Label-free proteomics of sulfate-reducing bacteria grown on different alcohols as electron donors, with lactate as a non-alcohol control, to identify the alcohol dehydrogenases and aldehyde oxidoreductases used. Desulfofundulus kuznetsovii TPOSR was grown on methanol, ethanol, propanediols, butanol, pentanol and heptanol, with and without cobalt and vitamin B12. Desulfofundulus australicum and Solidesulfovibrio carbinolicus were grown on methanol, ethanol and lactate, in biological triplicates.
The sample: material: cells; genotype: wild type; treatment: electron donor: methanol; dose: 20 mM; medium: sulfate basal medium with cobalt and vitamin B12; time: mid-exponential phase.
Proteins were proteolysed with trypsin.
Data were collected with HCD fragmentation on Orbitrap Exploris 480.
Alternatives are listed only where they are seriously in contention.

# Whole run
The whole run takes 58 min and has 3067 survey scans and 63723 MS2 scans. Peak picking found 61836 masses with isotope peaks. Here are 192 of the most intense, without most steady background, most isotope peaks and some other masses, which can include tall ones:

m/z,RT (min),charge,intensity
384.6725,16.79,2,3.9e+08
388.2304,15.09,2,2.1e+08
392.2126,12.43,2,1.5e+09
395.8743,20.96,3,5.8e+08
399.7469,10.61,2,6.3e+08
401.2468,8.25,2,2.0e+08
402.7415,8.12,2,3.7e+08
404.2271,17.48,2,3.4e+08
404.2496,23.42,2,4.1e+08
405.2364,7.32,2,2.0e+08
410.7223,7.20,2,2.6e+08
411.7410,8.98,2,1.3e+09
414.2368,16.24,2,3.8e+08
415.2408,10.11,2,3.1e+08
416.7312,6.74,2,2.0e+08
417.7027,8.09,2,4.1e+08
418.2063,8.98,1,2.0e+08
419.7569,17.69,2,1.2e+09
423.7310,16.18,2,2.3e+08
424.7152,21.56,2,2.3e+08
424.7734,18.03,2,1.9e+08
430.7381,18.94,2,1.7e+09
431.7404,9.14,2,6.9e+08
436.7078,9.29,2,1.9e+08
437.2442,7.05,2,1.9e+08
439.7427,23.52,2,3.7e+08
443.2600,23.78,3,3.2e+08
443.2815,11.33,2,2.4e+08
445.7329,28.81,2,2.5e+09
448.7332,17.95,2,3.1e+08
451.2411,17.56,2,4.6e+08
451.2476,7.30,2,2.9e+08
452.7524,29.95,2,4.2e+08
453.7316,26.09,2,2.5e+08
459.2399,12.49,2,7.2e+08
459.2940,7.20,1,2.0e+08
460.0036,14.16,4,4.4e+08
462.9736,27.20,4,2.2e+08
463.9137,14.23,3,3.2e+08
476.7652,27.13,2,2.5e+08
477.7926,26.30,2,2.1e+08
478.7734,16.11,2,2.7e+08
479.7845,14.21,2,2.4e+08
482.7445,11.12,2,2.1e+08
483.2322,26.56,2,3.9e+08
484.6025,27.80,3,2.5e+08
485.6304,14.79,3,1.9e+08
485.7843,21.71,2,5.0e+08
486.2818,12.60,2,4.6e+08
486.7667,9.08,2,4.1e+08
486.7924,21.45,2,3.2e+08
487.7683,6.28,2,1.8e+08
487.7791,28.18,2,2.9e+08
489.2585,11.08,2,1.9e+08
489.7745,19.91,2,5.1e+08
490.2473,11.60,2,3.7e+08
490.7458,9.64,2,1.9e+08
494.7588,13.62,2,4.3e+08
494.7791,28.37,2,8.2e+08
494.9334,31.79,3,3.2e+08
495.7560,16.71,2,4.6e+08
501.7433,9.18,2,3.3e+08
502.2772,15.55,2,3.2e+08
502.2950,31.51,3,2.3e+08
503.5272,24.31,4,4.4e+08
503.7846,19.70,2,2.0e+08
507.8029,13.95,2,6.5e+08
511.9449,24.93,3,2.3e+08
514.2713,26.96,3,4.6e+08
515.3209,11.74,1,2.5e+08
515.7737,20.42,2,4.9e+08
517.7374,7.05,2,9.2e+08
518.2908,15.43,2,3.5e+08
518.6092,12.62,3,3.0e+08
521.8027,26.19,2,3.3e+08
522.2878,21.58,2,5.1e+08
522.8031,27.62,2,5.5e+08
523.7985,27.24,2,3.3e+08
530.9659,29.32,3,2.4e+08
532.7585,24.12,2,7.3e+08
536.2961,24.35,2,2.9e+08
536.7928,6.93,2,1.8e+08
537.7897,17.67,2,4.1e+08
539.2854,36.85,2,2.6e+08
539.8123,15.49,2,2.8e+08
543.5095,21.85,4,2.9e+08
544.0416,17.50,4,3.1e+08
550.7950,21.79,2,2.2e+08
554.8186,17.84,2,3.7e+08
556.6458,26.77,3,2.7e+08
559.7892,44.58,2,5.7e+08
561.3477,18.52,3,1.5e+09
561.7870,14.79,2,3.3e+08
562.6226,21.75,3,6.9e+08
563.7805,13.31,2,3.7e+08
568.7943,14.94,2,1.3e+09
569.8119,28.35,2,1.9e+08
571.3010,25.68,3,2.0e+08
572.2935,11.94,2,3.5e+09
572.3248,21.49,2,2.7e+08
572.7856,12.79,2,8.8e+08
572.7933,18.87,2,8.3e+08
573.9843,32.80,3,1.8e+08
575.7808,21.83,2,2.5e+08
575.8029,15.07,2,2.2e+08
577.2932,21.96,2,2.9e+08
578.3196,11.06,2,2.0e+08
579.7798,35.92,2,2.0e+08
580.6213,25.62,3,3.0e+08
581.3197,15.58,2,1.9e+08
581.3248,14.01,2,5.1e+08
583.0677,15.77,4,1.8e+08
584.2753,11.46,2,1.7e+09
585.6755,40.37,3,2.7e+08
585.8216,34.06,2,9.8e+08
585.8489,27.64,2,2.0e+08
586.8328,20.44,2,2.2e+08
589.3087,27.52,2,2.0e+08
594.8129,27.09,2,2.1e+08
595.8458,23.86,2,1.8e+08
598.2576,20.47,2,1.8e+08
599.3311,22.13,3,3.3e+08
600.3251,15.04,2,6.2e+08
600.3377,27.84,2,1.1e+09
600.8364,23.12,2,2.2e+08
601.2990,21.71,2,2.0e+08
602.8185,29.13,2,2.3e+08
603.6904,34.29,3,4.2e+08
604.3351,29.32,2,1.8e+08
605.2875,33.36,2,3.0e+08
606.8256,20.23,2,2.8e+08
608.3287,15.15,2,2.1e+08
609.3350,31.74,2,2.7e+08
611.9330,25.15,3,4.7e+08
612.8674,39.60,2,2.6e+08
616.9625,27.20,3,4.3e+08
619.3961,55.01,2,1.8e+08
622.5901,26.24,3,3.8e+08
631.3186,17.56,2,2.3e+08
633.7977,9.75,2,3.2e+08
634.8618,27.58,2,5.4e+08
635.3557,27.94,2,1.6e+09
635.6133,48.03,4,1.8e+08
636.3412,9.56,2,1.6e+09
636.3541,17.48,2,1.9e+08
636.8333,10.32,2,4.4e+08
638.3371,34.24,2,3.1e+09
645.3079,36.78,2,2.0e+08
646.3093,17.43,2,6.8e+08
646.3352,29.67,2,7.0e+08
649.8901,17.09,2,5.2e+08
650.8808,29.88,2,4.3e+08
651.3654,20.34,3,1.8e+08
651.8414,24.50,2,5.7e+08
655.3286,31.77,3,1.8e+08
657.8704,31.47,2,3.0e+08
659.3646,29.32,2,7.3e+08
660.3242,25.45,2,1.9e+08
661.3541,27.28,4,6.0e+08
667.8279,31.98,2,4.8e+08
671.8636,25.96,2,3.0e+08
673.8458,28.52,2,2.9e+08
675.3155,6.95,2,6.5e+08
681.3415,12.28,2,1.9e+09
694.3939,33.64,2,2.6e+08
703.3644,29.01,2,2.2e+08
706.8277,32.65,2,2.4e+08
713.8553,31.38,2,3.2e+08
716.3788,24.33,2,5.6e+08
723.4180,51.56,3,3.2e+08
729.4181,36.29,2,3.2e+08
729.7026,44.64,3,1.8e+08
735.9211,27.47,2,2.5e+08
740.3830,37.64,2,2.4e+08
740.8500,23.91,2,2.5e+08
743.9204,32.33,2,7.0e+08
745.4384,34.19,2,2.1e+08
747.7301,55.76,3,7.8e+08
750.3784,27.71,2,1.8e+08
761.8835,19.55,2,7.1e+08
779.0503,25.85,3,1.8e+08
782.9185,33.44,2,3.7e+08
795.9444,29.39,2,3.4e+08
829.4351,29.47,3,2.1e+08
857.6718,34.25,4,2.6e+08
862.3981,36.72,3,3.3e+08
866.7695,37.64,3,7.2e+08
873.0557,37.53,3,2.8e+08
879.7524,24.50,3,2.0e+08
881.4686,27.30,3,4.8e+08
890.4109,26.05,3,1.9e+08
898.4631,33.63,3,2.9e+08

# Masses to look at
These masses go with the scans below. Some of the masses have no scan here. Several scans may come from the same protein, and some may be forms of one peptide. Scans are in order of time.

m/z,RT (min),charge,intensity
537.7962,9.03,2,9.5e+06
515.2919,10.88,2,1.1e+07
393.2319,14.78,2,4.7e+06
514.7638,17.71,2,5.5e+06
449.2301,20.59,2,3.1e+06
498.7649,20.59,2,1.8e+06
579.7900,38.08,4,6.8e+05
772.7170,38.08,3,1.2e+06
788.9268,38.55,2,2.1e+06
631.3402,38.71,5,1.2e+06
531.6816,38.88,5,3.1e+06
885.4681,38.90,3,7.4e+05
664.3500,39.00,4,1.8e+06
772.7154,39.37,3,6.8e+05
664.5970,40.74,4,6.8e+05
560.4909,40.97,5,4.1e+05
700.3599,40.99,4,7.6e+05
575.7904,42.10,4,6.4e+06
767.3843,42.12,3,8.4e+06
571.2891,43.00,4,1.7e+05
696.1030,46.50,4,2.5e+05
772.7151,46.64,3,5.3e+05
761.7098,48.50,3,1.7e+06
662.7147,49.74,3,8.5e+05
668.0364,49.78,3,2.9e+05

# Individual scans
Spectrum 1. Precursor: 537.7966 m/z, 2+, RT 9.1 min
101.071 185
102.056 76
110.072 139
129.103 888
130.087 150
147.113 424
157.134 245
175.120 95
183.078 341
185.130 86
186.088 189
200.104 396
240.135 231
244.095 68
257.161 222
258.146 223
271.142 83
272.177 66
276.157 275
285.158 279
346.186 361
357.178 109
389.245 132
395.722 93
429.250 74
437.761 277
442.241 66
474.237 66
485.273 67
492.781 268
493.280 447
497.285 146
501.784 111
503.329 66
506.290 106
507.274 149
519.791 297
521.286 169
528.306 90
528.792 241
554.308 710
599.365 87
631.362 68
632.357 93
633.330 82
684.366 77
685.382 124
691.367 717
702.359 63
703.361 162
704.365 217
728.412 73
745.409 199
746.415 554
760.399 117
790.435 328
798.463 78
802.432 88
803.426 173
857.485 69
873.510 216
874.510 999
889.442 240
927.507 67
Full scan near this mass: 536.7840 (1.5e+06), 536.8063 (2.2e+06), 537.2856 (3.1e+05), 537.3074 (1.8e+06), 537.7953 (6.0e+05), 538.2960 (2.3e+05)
Rank 1: GGAVVHGPQPR, 99%
Protein: Large ribosomal subunit protein uL4 (rplD, A0A4V0YR38, Solidesulfovibrio carbinolicus)
Ions assigned:
y6: 691.367
y5: 554.308
y6^2: 346.186
y7: 790.435
b4: 285.158
prec-H2O^2: 528.792
a4: 257.161
b3: 186.088
immonium Q: 101.071
b9: 803.426
b6: 521.286
y4: 497.285
immonium H: 110.072
y1: 175.120
y7^2: 395.722
y2: 272.177

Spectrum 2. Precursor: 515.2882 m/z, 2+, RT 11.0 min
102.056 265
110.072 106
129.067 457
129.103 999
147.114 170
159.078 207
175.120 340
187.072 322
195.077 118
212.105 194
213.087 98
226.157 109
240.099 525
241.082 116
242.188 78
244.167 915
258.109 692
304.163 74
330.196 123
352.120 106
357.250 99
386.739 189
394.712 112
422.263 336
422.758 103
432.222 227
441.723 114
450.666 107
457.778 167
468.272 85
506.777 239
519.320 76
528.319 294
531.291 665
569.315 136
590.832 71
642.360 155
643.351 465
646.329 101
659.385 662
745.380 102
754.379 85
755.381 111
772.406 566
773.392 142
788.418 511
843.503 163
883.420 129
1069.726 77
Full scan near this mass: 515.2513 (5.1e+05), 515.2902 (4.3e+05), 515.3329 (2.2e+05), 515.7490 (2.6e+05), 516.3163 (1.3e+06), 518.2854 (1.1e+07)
Rank 1: DAALKVQER, 99%
Protein: Large ribosomal subunit protein uL4 (rplD, A0A4V0YR38, Solidesulfovibrio carbinolicus)
Ions assigned:
b3: 258.109
y4: 531.291
y5: 659.385
b3-H2O: 240.099
y1: 175.120
b2: 187.072
immonium E: 102.056
prec-NH3^2: 506.777
y3: 432.222
a2: 159.078
y6^2: 386.739
y8^2: 457.778
y7: 843.503
y5-NH3: 642.360
y5^2: 330.196
internal LK: 242.188
y2: 304.163

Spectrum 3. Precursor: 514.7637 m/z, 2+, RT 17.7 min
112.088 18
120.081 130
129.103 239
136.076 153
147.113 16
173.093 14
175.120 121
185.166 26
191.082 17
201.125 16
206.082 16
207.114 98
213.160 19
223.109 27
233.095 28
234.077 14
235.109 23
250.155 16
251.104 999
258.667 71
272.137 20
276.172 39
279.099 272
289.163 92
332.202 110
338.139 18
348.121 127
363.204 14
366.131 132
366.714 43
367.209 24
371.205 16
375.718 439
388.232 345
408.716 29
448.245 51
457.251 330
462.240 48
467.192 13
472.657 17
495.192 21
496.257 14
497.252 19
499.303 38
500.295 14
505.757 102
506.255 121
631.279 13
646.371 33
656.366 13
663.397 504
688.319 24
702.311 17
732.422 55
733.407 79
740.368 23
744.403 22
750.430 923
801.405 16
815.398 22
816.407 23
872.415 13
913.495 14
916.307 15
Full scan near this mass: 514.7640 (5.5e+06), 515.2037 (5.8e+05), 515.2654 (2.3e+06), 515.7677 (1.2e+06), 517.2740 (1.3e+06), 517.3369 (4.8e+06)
Rank 1: DYSFKVNR, 99%
Protein: Large ribosomal subunit protein uL4 (rplD, A0A4V0YR38, Solidesulfovibrio carbinolicus)
Ions assigned:
a2: 251.104
y6: 750.430
y5: 663.397
y6^2: 375.718
y3: 388.232
y7^2: 457.251
b2: 279.099
immonium Y: 136.076
b3: 366.131
immonium F: 120.081
b3-H2O: 348.121
prec-NH3^2: 506.255
y1: 175.120
y5^2: 332.202
prec-H2O^2: 505.757
internal SF-CO: 207.114
y2: 289.163
y6-NH3: 733.407
y4^2: 258.667
y6-H2O: 732.422
y7-H2O^2: 448.245
y6-H2O^2: 366.714
internal FK: 276.172
y4-NH3: 499.303
y5-NH3: 646.371
y6-NH3^2: 367.209
internal SF: 235.109
b6: 740.368
b4-H2O: 495.192
y2-NH3: 272.137
a3: 338.139
immonium R-NH3: 112.088
y3-NH3: 371.205
y4-NH3^2: 250.155
y7: 913.495
internal SFK: 363.204

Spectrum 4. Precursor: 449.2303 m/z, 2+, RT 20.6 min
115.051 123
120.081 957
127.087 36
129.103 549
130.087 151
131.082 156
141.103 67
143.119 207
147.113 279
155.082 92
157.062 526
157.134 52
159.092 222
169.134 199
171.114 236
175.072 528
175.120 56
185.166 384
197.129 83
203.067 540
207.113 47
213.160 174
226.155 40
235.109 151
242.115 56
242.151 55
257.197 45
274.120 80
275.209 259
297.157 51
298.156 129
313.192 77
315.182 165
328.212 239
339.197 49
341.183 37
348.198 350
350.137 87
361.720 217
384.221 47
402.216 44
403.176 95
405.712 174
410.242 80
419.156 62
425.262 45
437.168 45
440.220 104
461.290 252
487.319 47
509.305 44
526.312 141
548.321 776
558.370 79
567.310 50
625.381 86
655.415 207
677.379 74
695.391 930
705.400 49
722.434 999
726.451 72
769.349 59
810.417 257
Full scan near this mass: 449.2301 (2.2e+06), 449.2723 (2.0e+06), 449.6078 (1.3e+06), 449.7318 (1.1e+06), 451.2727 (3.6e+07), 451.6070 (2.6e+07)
Rank 1: SDFSWKK, 99%
Protein: Large ribosomal subunit protein uL4 (rplD, A0A4V0YR38, Solidesulfovibrio carbinolicus)
Ions assigned:
immonium F: 120.081
y5: 695.391
y4: 548.321
y1-H2O: 129.103
b2: 203.067
a2: 175.072
y5^2: 348.198
y1: 147.113
y2: 275.209
y6: 810.417
y3: 461.290
immonium W: 159.092
y6^2: 405.712
internal WK: 315.182
y1-NH3: 130.087
internal FS: 235.109
prec-H2O^2: 440.220
b3: 350.137
internal SW: 274.120
y5-H2O: 677.379
b4-H2O: 419.156
y5-H2O^2: 339.197
internal FS-CO: 207.113
b4: 437.168
y2-H2O: 257.197
internal SWK: 402.216

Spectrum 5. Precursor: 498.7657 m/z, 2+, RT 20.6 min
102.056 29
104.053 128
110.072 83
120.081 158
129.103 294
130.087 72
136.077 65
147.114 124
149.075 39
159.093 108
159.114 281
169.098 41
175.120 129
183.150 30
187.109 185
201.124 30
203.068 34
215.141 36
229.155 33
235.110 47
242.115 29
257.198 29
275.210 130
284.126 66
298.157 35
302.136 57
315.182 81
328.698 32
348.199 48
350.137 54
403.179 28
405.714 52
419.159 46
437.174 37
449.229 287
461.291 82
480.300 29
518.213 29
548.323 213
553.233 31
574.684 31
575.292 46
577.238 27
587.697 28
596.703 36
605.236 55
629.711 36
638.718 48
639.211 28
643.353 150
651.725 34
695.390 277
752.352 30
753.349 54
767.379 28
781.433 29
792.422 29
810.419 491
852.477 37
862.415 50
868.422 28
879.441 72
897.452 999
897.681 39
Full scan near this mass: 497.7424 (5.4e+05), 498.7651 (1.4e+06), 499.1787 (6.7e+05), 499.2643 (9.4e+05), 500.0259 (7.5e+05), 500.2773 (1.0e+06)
Compared with scan 4, this peptide measures about 99.07 Da heavier. The two peak together, so the shorter may have broken off the longer in the ion source. Recurring here: scan 4's y1, y2, y3, y4, y5, y5^2, y6 and y6^2. Moved by the same mass: scan 4's b2 to 302.136 (b3 here).
Rank 1: VSDFSWKK, 99%
Protein: Large ribosomal subunit protein uL4 (rplD, A0A4V0YR38, Solidesulfovibrio carbinolicus)
Ions assigned:
y7: 897.452
y6: 810.419
y1-H2O: 129.103
y7^2: 449.229
a2: 159.114
y5: 695.390
y4: 548.323
b2: 187.109
immonium F: 120.081
y2: 275.210
y1: 147.114
immonium W: 159.093
y3: 461.291
internal WK: 315.182
y7-H2O: 879.441
y1-NH3: 130.087
b3-H2O: 284.126
b3: 302.136
internal SDF: 350.137
y6^2: 405.714
y5^2: 348.199
internal FS: 235.110
b2-H2O: 169.098
internal SD: 203.068
y2-H2O: 257.198

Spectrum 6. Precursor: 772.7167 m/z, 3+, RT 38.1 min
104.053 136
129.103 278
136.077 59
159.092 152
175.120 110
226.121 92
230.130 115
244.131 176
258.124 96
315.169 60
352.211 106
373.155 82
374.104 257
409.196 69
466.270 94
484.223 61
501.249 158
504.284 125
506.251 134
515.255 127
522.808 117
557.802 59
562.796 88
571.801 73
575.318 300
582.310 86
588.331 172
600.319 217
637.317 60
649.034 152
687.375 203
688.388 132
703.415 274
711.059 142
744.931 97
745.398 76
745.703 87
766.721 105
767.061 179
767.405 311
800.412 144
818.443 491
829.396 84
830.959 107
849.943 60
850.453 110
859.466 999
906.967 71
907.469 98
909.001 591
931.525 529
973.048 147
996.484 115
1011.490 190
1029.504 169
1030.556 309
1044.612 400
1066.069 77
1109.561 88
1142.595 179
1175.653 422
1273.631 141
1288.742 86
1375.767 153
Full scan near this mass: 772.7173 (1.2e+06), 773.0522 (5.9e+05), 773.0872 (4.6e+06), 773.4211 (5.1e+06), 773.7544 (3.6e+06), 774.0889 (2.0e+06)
Rank 1: QDM[+15.9949]LNVYDVLLHDHVVMMK, 90%
Protein: Large ribosomal subunit protein uL4 (rplD, A0A4V0YR38, Solidesulfovibrio carbinolicus)
Ions assigned:
y1-H2O: 129.103
b3-NH3: 374.104
b17-NH3^2: 1011.490
prec-H2O^3 13C: 767.061
y13^2: 800.412
immonium M: 104.053
y8: 996.484
prec-H2O^3: 766.721
y15^2 13C: 907.469
y9: 1109.561
y15^2: 906.967
y3: 409.196
y14^2: 849.943
immonium Y: 136.077
Probably mixed in: WADKVGGDISIMLLDKASLER (3+, m/z 773.08): y1 175.120, b2 258.124, b3 373.155, b4 501.249, y4 504.284, y5 575.318, b5 600.319, y6 703.415, y7 818.443, y8 931.525, b10 1029.504, y9 1044.612, b11 1142.595, y10 1175.653, b12 1273.631, y11 1288.742, y12 1375.767

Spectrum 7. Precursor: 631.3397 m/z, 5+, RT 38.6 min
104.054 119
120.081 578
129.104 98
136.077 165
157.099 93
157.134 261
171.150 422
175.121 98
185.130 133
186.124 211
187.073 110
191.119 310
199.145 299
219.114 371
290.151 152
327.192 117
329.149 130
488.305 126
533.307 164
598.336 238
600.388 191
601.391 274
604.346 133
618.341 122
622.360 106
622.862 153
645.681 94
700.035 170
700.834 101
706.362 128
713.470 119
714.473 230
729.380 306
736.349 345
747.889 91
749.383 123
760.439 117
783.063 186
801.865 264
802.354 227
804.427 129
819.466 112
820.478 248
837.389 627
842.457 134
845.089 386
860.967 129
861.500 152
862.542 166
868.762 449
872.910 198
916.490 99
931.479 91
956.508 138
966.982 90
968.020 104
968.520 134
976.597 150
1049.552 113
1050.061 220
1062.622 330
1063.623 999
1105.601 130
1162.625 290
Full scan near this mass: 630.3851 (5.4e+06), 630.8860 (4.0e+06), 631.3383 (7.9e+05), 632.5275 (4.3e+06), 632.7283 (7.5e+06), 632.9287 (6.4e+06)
Rank 1: VVRQDMLNVYDVLLHDHVVMMKDAALK, 90%
Protein: Large ribosomal subunit protein uL4 (rplD, A0A4V0YR38, Solidesulfovibrio carbinolicus)
Ions assigned:
a2: 171.150
b6: 729.380
b2: 199.145
b5: 598.336
y18^2 13C: 1050.061
y18^3: 700.035
immonium Y: 136.077
b8: 956.508
b7: 842.457
y17^2 13C: 968.520
y10: 1105.601
y14^2: 804.427
y15^2: 860.967
immonium M: 104.054
y18^2: 1049.552
y17^2: 968.020
y1-H2O: 129.104
y17^3: 645.681
y13^2: 747.889

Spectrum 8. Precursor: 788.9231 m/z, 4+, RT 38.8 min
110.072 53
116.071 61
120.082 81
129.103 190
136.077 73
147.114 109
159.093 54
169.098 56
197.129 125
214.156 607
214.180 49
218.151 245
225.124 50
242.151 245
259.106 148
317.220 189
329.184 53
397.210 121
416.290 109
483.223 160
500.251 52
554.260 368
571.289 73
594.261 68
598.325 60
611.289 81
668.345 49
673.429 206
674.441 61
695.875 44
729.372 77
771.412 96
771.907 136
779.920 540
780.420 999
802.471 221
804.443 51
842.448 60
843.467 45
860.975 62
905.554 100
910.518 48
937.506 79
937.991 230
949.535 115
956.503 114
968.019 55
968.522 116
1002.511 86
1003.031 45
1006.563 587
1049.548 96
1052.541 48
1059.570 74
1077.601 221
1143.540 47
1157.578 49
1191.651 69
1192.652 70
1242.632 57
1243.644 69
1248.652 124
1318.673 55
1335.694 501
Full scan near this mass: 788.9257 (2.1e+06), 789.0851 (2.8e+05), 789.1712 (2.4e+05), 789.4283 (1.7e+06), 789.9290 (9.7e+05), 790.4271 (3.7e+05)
The same neutral mass as scan 7, at another charge and at about the same time. Shared peaks include scan 7's b5, b6, b7, b8, y15^2, y17^2 and y18^2.
Rank 1: VVRQDMLNVYDVLLHDHVVMMKDAALK, 90%
Protein: Large ribosomal subunit protein uL4 (rplD, A0A4V0YR38, Solidesulfovibrio carbinolicus)
Ions assigned:
y23^2: 1335.694
b4^2: 242.151
y1-H2O: 129.103
y17^2 13C: 968.522
b8: 956.503
y1: 147.114
y18^2: 1049.548
b6: 729.372
immonium Y: 136.077
y15^2: 860.975
b5: 598.325
b7: 842.448
y17^2: 968.019
b22^2: 1318.673
immonium H: 110.072
Probably mixed in: QISGNAGFEGSIVVAK (2+, m/z 788.92): y2 218.151, y3 317.220, b3 329.184, y4 416.290, b5 500.251, b6 571.289, y7 673.429, y8 802.471, y9 949.535, y10 1006.563, y11 1077.601

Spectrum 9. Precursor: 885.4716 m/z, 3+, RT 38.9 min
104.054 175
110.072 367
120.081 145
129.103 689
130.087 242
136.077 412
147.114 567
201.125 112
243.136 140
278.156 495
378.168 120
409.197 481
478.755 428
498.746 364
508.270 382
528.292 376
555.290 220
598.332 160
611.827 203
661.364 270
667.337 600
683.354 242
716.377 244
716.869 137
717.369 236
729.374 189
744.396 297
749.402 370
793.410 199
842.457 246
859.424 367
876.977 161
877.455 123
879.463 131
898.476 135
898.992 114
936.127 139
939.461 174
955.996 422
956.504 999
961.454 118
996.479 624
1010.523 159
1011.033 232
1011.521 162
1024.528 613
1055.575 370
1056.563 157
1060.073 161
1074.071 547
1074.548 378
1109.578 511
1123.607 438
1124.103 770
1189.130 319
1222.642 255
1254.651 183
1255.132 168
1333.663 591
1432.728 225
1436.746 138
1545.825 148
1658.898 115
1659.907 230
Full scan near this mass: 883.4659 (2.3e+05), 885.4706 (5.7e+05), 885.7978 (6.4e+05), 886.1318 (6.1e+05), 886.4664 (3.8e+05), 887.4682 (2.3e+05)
Compared with scan 7, this peptide measures about 498.27 Da lighter. Shared peaks include that scan's b5, b6, b7 and b8. Moved by the same mass, divided by the ion's charge: scan 7's y13^2 to 498.746 (y8^2 here), y14^2 to 555.290 (y9^2 here), y15^2 to 611.827 (y10^2 here).
Rank 1: VVRQDMLNVYDVLLHDHVVMMK, 90%
Protein: Large ribosomal subunit protein uL4 (rplD, A0A4V0YR38, Solidesulfovibrio carbinolicus)
Ions assigned:
b8: 956.504
b19^2 13C: 1124.103
y1-H2O: 129.103
y8: 996.479
b17^2: 1024.528
b11^2: 667.337
b11: 1333.663
y1: 147.114
b18^2: 1074.071
y9: 1109.578
y2: 278.156
y3: 409.197
b19^2: 1123.607
b8^2: 478.755
b16^2: 955.996
immonium Y: 136.077
y4: 508.270
b9^2: 528.292
b9: 1055.575
immonium H: 110.072
y7: 859.424
y8^2: 498.746
b20^2: 1189.130
y6: 744.396
y11^2: 661.364
y10: 1222.642
b7: 842.457
y1-NH3: 130.087
b12^2 13C: 717.369
b12: 1432.728
y9^2: 555.290
y10^2: 611.827
b6: 729.374
b21^2: 1254.651
immonium M: 104.054
b8-NH3: 939.461
b5: 598.332
b13: 1545.825
y12: 1436.746
b12^2: 716.869
b15^2: 898.476
prec-H2O^3: 879.463
internal VYD: 378.168
b14: 1658.898

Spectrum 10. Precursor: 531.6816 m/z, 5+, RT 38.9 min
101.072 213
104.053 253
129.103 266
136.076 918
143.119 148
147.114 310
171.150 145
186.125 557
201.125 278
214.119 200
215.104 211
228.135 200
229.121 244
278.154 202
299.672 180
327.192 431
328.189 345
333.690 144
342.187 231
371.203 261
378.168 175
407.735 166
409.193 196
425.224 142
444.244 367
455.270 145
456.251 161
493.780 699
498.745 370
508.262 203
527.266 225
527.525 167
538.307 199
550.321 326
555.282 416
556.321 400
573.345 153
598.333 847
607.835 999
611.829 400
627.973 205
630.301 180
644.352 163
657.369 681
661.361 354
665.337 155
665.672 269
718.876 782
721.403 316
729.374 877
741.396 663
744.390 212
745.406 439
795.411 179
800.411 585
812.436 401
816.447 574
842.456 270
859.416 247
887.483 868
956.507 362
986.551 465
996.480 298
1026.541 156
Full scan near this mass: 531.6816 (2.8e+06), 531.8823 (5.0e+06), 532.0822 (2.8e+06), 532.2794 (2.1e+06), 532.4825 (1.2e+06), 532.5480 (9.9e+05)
Same neutral mass as scan 9, at another charge and at about the same time. Shared peaks include scan 9's y4, y6, y7, y8, y8^2, y9^2, y10^2 and y11^2.
Rank 1: VVRQDMLNVYDVLLHDHVVMMK, 99%
Protein: Large ribosomal subunit protein uL4 (rplD, A0A4V0YR38, Solidesulfovibrio carbinolicus)
Ions assigned:
immonium Y: 136.076
b6: 729.374
b5: 598.333
y12^2: 718.876
y13^2: 800.411
y9^2: 555.282
y10^2: 611.829
y8^2: 498.745
b8: 956.507
y11^2: 661.361
internal DVL: 328.189
y1: 147.114
y8: 996.480
b7: 842.456
y1-H2O: 129.103
immonium M: 104.053
y7: 859.416
immonium Q: 101.072
y6: 744.390
y4: 508.262
y2: 278.154
y3: 409.193
b5^2: 299.672
internal VYD: 378.168
a2: 171.150
Probably mixed in: IPMLTQGAVDIVAATMTHKK (4+, m/z 532.05): b3 342.187, b4 455.270, b5 556.321, b7 741.396, y6 745.406, b8 812.436, y7 816.447, y8 887.483, y9 986.551

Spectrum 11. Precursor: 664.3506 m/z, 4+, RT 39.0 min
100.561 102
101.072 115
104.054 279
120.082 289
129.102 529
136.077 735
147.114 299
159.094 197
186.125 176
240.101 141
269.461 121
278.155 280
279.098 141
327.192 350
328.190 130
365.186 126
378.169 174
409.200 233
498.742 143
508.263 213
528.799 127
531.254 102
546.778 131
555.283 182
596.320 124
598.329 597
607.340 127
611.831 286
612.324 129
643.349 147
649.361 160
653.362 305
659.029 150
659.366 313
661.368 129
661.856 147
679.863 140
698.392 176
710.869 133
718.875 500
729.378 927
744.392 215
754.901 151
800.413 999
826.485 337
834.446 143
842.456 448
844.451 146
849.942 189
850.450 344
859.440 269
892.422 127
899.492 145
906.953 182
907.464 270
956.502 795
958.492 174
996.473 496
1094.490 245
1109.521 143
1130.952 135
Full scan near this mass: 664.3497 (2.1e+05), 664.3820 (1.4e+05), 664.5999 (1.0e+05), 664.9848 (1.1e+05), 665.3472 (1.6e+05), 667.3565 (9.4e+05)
The same neutral mass as scan 10, at another charge and at about the same time. The peaks in common include scan 10's y6, y8, y8^2, y9^2, y10^2, y11^2, y12^2 and y13^2.
Rank 1: VVRQDMLNVYDVLLHDHVVMMK, 99%
Protein: Large ribosomal subunit protein uL4 (rplD, A0A4V0YR38, Solidesulfovibrio carbinolicus)
Ions assigned:
y13^2: 800.413
b6: 729.378
b8: 956.502
immonium Y: 136.077
b5: 598.329
y1-H2O: 129.102
y12^2: 718.875
y8: 996.473
b7: 842.456
y14^2 13C: 850.450
y1: 147.114
y10^2: 611.831
y2: 278.155
immonium M: 104.054
y3: 409.200
y6: 744.392
y4: 508.263
y14^2: 849.942
y15^2: 906.953
y9^2: 555.283
internal VYD: 378.169
y8^2: 498.742
internal YD: 279.098
y9-NH3^2: 546.778
internal DVL: 328.190
y11^2: 661.368
y5: 607.340
b6^2: 365.186
immonium Q: 101.072

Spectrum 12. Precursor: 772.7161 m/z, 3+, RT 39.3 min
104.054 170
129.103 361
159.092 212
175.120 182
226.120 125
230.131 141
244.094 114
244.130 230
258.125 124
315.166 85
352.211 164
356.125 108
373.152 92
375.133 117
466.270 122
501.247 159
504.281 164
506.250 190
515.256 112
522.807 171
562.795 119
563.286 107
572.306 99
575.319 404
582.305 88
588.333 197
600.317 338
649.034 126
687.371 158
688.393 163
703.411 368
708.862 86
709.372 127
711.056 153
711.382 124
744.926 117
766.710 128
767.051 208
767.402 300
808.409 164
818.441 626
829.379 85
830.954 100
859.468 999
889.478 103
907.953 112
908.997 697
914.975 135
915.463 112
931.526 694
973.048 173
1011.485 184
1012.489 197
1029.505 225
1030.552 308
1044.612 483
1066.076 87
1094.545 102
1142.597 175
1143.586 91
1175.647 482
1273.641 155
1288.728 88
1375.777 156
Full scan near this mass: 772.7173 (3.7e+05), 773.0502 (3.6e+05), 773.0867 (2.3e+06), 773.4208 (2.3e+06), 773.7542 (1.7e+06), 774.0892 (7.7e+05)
Rank 1: QDMLNVYDVLLHDHVVM[+15.9949]MK, 55%; or QDMLNVYDVLLHDHVVMM[+15.9949]K, 30%
Protein: Large ribosomal subunit protein uL4 (rplD, A0A4V0YR38, Solidesulfovibrio carbinolicus)
Ions assigned, taking the likeliest candidate:
y1-H2O: 129.103
prec-NH3^3: 767.051
y8: 1012.489
y4-H2O: 506.250
b17-NH3^2: 1011.485
immonium M: 104.054
y13^2: 808.409
y15^2: 914.975
prec-H2O^3: 766.710
b3: 375.133
b2: 244.094
y9^2: 563.286
y18^2: 1094.545
Probably mixed in: WADKVGGDISIMLLDKASLER (3+, m/z 773.08): y1 175.120, b2 258.125, b3 373.152, b4 501.247, y4 504.281, y5 575.319, b5 600.317, y6 703.411, y7 818.441, y8 931.526, b10 1029.505, y9 1044.612, b11 1142.597, b12 1273.641, y12 1375.777

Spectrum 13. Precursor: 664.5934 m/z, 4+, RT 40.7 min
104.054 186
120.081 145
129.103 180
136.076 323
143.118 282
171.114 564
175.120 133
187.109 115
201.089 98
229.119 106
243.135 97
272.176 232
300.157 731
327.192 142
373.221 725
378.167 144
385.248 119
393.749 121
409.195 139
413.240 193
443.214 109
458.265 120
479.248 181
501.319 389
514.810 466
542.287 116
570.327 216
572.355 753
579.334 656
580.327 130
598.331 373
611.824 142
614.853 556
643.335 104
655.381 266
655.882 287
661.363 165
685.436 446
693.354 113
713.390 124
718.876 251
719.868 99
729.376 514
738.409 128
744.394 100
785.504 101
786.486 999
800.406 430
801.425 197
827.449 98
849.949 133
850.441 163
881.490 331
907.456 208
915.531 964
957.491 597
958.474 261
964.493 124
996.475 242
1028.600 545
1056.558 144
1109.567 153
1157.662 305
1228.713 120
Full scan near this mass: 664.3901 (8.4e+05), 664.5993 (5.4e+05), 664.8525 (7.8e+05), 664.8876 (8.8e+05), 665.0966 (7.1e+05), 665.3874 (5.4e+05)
Against scan 9, the neutral mass is about 0.95 Da heavier. Recurring here: that scan's b5, b6, y3, y6, y8, y9, y10^2 and y11^2.
Rank 1: VVRQDMLN[+0.9840]VYDVLLHDHVVMMK, 99%
Protein: Large ribosomal subunit protein uL4 (rplD, A0A4V0YR38, Solidesulfovibrio carbinolicus)
Ions assigned:
b8: 957.491
b6: 729.376
y13^2: 800.406
b5: 598.331
immonium Y: 136.076
y12^2: 718.876
y8: 996.475
y15^2: 907.456
immonium M: 104.054
b8^2: 479.248
y1-H2O: 129.103
y11^2: 661.363
y9: 1109.567
b9: 1056.558
internal N[+0.9840]VY: 378.167
y10^2: 611.824
y3: 409.195
y14^2: 849.949
b5-H2O: 580.327
y6: 744.394

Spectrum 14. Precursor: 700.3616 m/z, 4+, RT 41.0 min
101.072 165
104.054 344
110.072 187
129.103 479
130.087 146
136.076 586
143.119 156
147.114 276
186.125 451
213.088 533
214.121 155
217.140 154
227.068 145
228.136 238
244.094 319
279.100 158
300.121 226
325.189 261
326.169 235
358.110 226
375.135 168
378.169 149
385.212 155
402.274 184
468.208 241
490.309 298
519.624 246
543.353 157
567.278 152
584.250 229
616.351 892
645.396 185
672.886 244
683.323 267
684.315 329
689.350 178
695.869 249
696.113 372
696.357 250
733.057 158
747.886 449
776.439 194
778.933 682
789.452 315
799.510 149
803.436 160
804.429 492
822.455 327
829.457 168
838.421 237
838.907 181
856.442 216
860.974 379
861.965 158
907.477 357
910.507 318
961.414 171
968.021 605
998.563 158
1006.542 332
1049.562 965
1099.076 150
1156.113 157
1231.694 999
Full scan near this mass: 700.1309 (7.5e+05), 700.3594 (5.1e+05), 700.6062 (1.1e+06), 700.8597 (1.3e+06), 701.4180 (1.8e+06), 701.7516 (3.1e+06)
Compared with scan 7, the neutral mass is about 354.24 Da lighter. The peaks in common include that scan's y13^2, y14^2, y15^2, y17^2 and y18^2. Moved by the same mass: that scan's b5 to 244.094 (b2 here), b6 to 375.135 (b3 here).
Rank 1: QDMLNVYDVLLHDHVVMMKDAALK, 99%
Protein: Large ribosomal subunit protein uL4 (rplD, A0A4V0YR38, Solidesulfovibrio carbinolicus)
Ions assigned:
y18^2: 1049.562
y17^2: 968.021
immonium Y: 136.076
y14^2: 804.429
y1-H2O: 129.103
internal NV-CO: 186.125
y13^2: 747.886
y15^2: 860.974
prec-NH3^4: 696.113
y8: 907.477
immonium M: 104.054
y9: 1006.542
b6-NH3: 684.315
b2: 244.094
y16^2: 910.507
y1: 147.114
b6-H2O: 683.323
prec-NH3^4 13C: 696.357
prec-H2O^4: 695.869
internal LN: 228.136
b5-H2O: 584.250
b3-NH3: 358.110
y7: 776.439
immonium H: 110.072
y6: 645.396
y4: 402.274
b14-NH3^2: 838.907
b8-H2O: 961.414
b3: 375.135
a1: 101.072
y19^3: 733.057
internal YD: 279.100
y20^2: 1156.113
internal NV: 214.121
y19^2: 1099.076
internal VYD: 378.169
y1-NH3: 130.087
b2-NH3: 227.068
Probably mixed in: EAGIDVVTALNASPDIPGFMGAKPIVSK (4+, m/z 700.13): y5 543.353, y8 799.510, b9 856.442, y12 1231.694

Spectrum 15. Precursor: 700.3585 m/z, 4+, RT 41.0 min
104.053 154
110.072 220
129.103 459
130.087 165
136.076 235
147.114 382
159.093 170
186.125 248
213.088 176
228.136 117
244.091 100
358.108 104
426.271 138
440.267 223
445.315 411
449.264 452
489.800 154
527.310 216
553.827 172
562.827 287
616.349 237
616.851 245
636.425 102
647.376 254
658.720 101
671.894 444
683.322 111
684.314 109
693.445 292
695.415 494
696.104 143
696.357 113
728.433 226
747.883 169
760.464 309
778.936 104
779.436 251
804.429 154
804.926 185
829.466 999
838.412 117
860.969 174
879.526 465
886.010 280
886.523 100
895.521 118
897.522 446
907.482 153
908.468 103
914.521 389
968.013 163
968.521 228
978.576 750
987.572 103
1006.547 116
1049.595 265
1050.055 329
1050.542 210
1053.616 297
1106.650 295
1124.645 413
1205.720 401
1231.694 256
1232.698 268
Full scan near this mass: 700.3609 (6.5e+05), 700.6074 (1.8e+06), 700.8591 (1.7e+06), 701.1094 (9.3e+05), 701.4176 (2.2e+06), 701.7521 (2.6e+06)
The same precursor as scan 14 and at about the same time. Recurring here: that scan's b2, y1, y8, y9, y13^2, y14^2, y15^2 and y17^2.
Rank 1: QDMLNVYDVLLHDHVVMMKDAALK, 90%
Protein: Large ribosomal subunit protein uL4 (rplD, A0A4V0YR38, Solidesulfovibrio carbinolicus)
Ions assigned:
y1-H2O: 129.103
y1: 147.114
immonium Y: 136.076
y17^2 13C: 968.521
immonium H: 110.072
y14^2 13C: 804.926
y15^2: 860.969
y13^2: 747.883
y1-NH3: 130.087
y17^2: 968.013
y14^2: 804.429
immonium M: 104.053
y8: 907.482
prec-NH3^4: 696.104
b14-H2O^2: 838.412
y9: 1006.547
prec-NH3^4 13C: 696.357
b6-H2O: 683.322
b6-NH3: 684.314
b3-NH3: 358.108
b2: 244.091

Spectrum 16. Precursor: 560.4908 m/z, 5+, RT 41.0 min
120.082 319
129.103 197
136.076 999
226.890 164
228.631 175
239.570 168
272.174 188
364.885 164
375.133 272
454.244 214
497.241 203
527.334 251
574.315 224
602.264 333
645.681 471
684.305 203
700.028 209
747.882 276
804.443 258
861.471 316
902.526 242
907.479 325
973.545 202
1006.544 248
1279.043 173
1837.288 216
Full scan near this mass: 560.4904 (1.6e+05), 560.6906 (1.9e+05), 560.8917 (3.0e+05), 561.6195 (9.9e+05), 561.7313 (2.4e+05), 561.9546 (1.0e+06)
The same neutral mass as scan 14, at another charge and at about the same time. Shared peaks include scan 14's b3, y8, y9 and y13^2.
Rank 1: QDMLNVYDVLLHDHVVMMKDAALK, 90%
Protein: Large ribosomal subunit protein uL4 (rplD, A0A4V0YR38, Solidesulfovibrio carbinolicus)
Ions assigned:
immonium Y: 136.076
y17^3: 645.681
b5: 602.264
y8: 907.479
y13^2: 747.882
b3: 375.133
y9: 1006.544
y15^3: 574.315
y8^2: 454.244
y18^3: 700.028
b6-NH3: 684.305
y1-H2O: 129.103

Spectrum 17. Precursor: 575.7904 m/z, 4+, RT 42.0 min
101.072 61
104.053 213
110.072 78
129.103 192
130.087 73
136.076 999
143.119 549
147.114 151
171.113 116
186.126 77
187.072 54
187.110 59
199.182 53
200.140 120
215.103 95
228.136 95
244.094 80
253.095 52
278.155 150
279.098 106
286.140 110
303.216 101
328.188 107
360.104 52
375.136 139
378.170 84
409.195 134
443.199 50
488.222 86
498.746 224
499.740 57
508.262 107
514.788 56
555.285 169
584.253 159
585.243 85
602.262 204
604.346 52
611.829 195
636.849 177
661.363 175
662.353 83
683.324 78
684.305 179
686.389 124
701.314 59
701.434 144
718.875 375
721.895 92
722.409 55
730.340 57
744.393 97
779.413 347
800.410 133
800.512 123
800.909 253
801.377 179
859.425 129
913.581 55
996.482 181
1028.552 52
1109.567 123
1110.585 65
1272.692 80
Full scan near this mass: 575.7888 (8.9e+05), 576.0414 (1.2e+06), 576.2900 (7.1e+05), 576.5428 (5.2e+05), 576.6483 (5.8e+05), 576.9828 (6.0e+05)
Against scan 6, this peptide measures about 16.00 Da lighter. The peaks in common include that scan's y3, y8, y9 and y13^2.
Rank 1: QDMLNVYDVLLHDHVVMMK, 99%
Protein: Large ribosomal subunit protein uL4 (rplD, A0A4V0YR38, Solidesulfovibrio carbinolicus)
Ions assigned:
immonium Y: 136.076
y12^2: 718.875
y13^2 13C: 800.909
y8^2: 498.746
immonium M: 104.053
b5: 602.262
y10^2: 611.829
y1-H2O: 129.103
y8: 996.482
b6-NH3: 684.305
y11^2: 661.363
y9^2: 555.285
b5-H2O: 584.253
y1: 147.114
y2: 278.155
b3: 375.136
y3: 409.195
y13^2: 800.410
y7: 859.425
y9: 1109.567
internal LN-CO: 200.140
internal DVL: 328.188
y4: 508.262
internal YD: 279.098
y6: 744.393
internal DV: 215.103
internal LN: 228.136
b4: 488.222
b5-NH3: 585.243
internal VYD: 378.170
b2: 244.094
b6-H2O: 683.324
immonium H: 110.072
y1-NH3: 130.087
a1: 101.072
internal DV-CO: 187.110
internal HD: 253.095

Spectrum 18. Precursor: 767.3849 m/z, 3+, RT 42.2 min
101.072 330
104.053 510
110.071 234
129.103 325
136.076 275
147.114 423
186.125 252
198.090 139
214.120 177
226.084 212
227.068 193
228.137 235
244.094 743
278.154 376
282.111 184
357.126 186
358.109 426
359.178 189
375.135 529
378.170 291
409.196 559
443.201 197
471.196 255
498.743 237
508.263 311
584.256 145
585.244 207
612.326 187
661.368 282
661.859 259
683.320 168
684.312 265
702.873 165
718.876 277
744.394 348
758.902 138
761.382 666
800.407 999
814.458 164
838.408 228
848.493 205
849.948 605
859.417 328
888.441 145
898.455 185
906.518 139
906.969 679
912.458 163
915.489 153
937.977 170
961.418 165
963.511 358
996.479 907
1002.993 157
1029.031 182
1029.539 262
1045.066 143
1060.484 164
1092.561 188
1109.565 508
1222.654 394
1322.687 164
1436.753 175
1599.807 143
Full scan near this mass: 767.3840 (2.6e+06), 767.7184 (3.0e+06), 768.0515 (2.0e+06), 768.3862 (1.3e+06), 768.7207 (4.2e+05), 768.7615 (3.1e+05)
Same neutral mass as scan 17, in a different charge state and at about the same time. Recurring here: that scan's y6, y7, y8, y8^2, y9, y11^2, y12^2 and y13^2.
Rank 1: QDMLNVYDVLLHDHVVMMK, 99%
Protein: Large ribosomal subunit protein uL4 (rplD, A0A4V0YR38, Solidesulfovibrio carbinolicus)
Ions assigned:
y13^2: 800.407
y8: 996.479
b2: 244.094
y15^2: 906.969
prec-H2O^3: 761.382
y14^2: 849.948
y3: 409.196
b3: 375.135
immonium M: 104.053
y9: 1109.565
b3-NH3: 358.109
y1: 147.114
y10: 1222.654
y2: 278.154
y16^2: 963.511
y6: 744.394
a1: 101.072
y7: 859.417
y1-H2O: 129.103
y4: 508.263
internal VYD: 378.170
y11^2: 661.368
y12^2: 718.876
immonium Y: 136.076
b6-NH3: 684.312
y17^2 13C: 1029.539
b4-NH3: 471.196
internal NV-CO: 186.125
y8^2: 498.743
internal LN: 228.137
immonium H: 110.071
b14-H2O^2: 838.408
b2-H2O: 226.084
b5-NH3: 585.244
b2-NH3: 227.068
internal MLN: 359.178
b3-H2O: 357.126
y15-NH3^2: 898.455
y17^2: 1029.031
internal NV: 214.120
y12: 1436.753
b6-H2O: 683.320
b8-H2O: 961.418
b9-H2O: 1060.484
b17-H2O^2: 1002.993
b15-NH3^2: 888.441
b5-H2O: 584.256
y13: 1599.807

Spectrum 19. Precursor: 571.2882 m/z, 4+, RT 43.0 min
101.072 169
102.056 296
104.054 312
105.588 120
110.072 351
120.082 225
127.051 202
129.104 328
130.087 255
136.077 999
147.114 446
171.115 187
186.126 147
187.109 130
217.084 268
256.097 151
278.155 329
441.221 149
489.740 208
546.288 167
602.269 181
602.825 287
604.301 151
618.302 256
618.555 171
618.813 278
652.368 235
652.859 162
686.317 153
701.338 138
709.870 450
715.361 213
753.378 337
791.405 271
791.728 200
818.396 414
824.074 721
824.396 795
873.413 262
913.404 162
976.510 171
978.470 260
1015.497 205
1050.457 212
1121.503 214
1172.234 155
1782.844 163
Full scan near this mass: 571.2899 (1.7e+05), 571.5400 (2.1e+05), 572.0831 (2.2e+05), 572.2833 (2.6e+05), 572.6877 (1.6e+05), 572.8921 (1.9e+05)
Rank 1: QDMLNVYDVLLHD[-18.0106]HVVMMK, 35%
Protein: Large ribosomal subunit protein uL4 (rplD, A0A4V0YR38, Solidesulfovibrio carbinolicus), if the peptide is right
Ions assigned:
immonium Y: 136.077
y7-NH3: 824.396
y12^2: 709.870
y1: 147.114
immonium H: 110.072
y2: 278.155
y1-H2O: 129.104
immonium M: 104.054
y10^2: 602.825
y13^2: 791.405
y8: 978.470
y1-NH3: 130.087
y11^2: 652.368
y8^2: 489.740
b5: 602.269
a1: 101.072
y9^2: 546.288
b6: 701.338

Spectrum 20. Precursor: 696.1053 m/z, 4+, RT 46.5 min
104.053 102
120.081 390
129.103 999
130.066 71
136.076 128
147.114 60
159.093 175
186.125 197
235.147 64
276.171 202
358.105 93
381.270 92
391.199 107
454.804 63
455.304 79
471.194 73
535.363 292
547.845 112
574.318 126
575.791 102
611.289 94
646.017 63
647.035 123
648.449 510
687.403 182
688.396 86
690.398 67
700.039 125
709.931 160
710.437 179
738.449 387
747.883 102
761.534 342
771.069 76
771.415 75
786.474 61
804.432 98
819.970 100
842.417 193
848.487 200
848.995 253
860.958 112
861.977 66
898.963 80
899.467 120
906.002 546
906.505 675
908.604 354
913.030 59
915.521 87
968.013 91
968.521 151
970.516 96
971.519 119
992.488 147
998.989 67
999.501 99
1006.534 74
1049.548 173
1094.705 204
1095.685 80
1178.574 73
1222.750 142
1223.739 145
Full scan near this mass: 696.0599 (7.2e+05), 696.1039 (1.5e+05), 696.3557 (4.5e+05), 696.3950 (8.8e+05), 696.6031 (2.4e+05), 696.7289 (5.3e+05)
Against scan 15, the neutral mass is about 17.01 Da lighter. The peaks in common include scan 15's y1, y9, y13^2, y14^2, y15^2 and y17^2.
Rank 1: [-17.0265]-QDMLNVYDVLLHDHVVMMKDAALK, 90%
Protein: Large ribosomal subunit protein uL4 (rplD, A0A4V0YR38, Solidesulfovibrio carbinolicus)
Ions assigned:
y1-H2O: 129.103
y18^2: 1049.548
y17^2 13C: 968.521
immonium Y: 136.076
y15^3: 574.318
y18^3: 700.039
y15^2: 860.958
immonium M: 104.053
y13^2: 747.883
y14^2: 804.432
b3: 358.105
y17^2: 968.013
y20^3: 771.069
y9: 1006.534
b4: 471.194
y1: 147.114

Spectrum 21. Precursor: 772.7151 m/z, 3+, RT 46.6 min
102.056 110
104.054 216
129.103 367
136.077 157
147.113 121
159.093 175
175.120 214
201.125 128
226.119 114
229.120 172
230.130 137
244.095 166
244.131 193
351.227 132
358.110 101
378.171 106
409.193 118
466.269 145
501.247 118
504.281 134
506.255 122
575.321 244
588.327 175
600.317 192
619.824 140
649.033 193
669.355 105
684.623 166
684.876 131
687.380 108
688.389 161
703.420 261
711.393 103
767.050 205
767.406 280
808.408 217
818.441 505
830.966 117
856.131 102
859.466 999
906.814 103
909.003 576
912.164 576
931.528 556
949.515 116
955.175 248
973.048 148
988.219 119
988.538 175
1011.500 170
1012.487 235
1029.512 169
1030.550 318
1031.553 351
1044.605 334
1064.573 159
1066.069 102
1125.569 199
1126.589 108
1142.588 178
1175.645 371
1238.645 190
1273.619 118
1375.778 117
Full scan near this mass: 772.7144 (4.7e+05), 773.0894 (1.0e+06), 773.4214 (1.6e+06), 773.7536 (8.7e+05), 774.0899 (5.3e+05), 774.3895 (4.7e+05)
Against scan 18, the neutral mass is about 15.99 Da heavier. The peaks in common include scan 18's b2 and y1. Moved by the same mass, divided by the ion's charge: scan 18's y8 to 1012.487, y9 to 1125.569, y10 to 1238.645, y11^2 to 669.355, y13^2 to 808.408.
Rank 1: QDMLNVYDVLLHDHVVM[+15.9949]MK, 55%; or QDMLNVYDVLLHDHVVMM[+15.9949]K, 35%
Protein: Large ribosomal subunit protein uL4 (rplD, A0A4V0YR38, Solidesulfovibrio carbinolicus)
Ions assigned, taking the likeliest candidate:
y1-H2O: 129.103
y8: 1012.487
y13^2: 808.408
immonium M: 104.054
prec-NH3^3: 767.050
y9: 1125.569
y10: 1238.645
b17-NH3^2: 1011.500
b2: 244.095
immonium Y: 136.077
y10^2: 619.824
y1: 147.113
y11^2: 669.355
b3-NH3: 358.110
Probably mixed in: WADKVGGDISIMLLDKASLER (3+, m/z 773.08): y1 175.120, b4 501.247, y4 504.281, y5 575.321, b5 600.317, y7 818.441, y8 931.528, b10 1029.512, y9 1044.605, b11 1142.588, y10 1175.645, y12 1375.778

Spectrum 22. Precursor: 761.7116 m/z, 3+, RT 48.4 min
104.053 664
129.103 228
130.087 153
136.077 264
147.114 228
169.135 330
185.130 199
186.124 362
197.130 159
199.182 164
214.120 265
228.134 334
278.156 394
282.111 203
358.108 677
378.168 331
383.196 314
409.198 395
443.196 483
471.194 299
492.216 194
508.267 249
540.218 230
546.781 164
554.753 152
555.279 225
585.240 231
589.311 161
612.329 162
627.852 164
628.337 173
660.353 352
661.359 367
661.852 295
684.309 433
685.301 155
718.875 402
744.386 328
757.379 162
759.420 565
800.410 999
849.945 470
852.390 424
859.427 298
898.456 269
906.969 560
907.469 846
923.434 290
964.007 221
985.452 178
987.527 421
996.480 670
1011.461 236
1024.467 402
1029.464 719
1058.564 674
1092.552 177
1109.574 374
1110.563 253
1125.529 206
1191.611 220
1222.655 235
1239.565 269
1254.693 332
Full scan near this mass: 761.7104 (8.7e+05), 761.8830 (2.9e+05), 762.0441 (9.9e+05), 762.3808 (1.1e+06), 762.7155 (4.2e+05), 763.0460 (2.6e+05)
Against scan 17, the neutral mass is about 17.02 Da lighter. Shared peaks include that scan's y6, y7, y8, y9, y9^2, y11^2, y12^2 and y13^2. Moved by the same mass: that scan's b3 to 358.108, b4 to 471.194, b5 to 585.240.
Rank 1: [-17.0265]-QDMLNVYDVLLHDHVVMMK, 99%
Protein: Large ribosomal subunit protein uL4 (rplD, A0A4V0YR38, Solidesulfovibrio carbinolicus)
Ions assigned:
y13^2: 800.410
y15^2 13C: 907.469
b3: 358.108
y8: 996.480
immonium M: 104.053
y15^2: 906.969
a4: 443.196
y14^2: 849.945
b6: 684.309
y12^2: 718.875
y3: 409.198
y2: 278.156
y9: 1109.574
y11^2: 661.359
internal NV-CO: 186.124
internal LN: 228.134
internal VYD: 378.168
y6: 744.386
b4: 471.194
y7: 859.427
y15-NH3^2: 898.456
internal NV: 214.120
immonium Y: 136.077
y4: 508.267
y10: 1222.655
b5: 585.240
y1-H2O: 129.103
y1: 147.114
y9^2: 555.279
internal NVYD: 492.216
y9-NH3: 1092.552
y9-NH3^2: 546.781
y1-NH3: 130.087

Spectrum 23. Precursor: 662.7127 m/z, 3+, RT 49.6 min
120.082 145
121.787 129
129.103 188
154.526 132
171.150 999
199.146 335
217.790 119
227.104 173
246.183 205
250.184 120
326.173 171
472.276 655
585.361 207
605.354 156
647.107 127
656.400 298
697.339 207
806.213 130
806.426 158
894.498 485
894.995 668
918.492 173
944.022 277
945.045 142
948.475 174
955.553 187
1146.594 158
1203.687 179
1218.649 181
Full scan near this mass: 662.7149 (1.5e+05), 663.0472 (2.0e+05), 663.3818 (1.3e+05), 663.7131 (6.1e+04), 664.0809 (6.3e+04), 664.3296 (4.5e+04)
Rank 1: VVEDQLVLLDAIALPEVK with a sodium ion in place of a proton (+21.982 Da) (unlocalised), 90%
Protein: Large ribosomal subunit protein uL4 (rplD, A0A4V0YR38, Solidesulfovibrio carbinolicus)
Ions assigned:
a2: 171.150
y16^2 13C: 894.995
y4: 472.276
y16^2: 894.498
b2: 199.146
y6: 656.400
y17^2: 944.022
y5: 585.361
y2: 246.183
y1-H2O: 129.103
y9: 955.553
b8: 918.492
internal PE: 227.104
internal PEV: 326.173
b10: 1146.594

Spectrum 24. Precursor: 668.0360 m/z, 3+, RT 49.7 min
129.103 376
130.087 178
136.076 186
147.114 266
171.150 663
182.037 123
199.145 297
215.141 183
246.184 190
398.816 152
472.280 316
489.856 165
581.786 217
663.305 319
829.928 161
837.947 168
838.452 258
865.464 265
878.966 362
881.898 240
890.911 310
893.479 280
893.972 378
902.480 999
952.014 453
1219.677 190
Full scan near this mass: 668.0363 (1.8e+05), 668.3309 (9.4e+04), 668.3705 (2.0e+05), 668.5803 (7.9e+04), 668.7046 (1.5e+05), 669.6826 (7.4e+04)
Rank 1: VVEDQLVLLDAIALPEVK, carrying a calcium ion in place of two protons (+37.947 Da) at an undetermined site, 40%
Protein: Large ribosomal subunit protein uL4 (rplD, A0A4V0YR38, Solidesulfovibrio carbinolicus), if the peptide is right
Ions assigned:
y16^2: 902.480
a2: 171.150
y17^2: 952.014
y16-NH3^2: 893.972
y1-H2O: 129.103
y4: 472.280
b2: 199.145
y16-H2O^2: 893.479
y1: 147.114
y15^2 13C: 838.452
y2: 246.184
y11: 1219.677
y1-NH3: 130.087
y15^2: 837.947

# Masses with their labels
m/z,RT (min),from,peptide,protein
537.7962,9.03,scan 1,GGAVVHGPQPR,rplD
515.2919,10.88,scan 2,DAALKVQER,rplD
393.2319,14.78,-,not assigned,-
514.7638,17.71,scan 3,DYSFKVNR,rplD
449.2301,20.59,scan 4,SDFSWKK,rplD
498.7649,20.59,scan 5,VSDFSWKK,rplD
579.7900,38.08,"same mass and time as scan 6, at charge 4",QDM[+15.9949]LNVYDVLLHDHVVMMK,rplD
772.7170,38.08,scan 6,QDM[+15.9949]LNVYDVLLHDHVVMMK,rplD
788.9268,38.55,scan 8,VVRQDMLNVYDVLLHDHVVMMKDAALK,rplD
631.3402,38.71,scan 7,VVRQDMLNVYDVLLHDHVVMMKDAALK,rplD
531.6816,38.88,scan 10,VVRQDMLNVYDVLLHDHVVMMK,rplD
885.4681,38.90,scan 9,VVRQDMLNVYDVLLHDHVVMMK,rplD
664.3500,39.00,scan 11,VVRQDMLNVYDVLLHDHVVMMK,rplD
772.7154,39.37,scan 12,QDMLNVYDVLLHDHVVM[+15.9949]MK (site uncertain),rplD
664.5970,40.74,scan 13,VVRQDMLN[+0.9840]VYDVLLHDHVVMMK,rplD
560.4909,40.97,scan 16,QDMLNVYDVLLHDHVVMMKDAALK,rplD
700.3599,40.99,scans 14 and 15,QDMLNVYDVLLHDHVVMMKDAALK,rplD
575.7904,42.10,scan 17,QDMLNVYDVLLHDHVVMMK,rplD
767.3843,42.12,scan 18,QDMLNVYDVLLHDHVVMMK,rplD
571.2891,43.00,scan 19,QDMLNVYDVLLHD[-18.0106]HVVMMK (only a guess),"rplD, if the peptide is right"
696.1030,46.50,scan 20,[-17.0265]-QDMLNVYDVLLHDHVVMMKDAALK,rplD
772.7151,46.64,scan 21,QDMLNVYDVLLHDHVVM[+15.9949]MK (site uncertain),rplD
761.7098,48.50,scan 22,[-17.0265]-QDMLNVYDVLLHDHVVMMK,rplD
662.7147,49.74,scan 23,VVEDQLVLLDAIALPEVK with a sodium ion in place of a proton (+21.982 Da); the site is not settled,rplD
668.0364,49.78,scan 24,"VVEDQLVLLDAIALPEVK and a calcium ion in place of two protons (+37.947 Da), position not fixed by the fragments (only a guess)","rplD, if the peptide is right"

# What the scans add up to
- Scans 1, 2, 3, 4, 5, 6, 7, 8, 9, 10, 11, 12, 13, 14, 15, 16, 17, 18, 20, 21, 22 and 23: 10 peptides of Large ribosomal subunit protein uL4 (rplD, A0A4V0YR38, Solidesulfovibrio carbinolicus). These scans cover residues 85-103, 118-135, 143-150 and 174-204 of its 210 residues. Scans 19 and 24 may belong here too.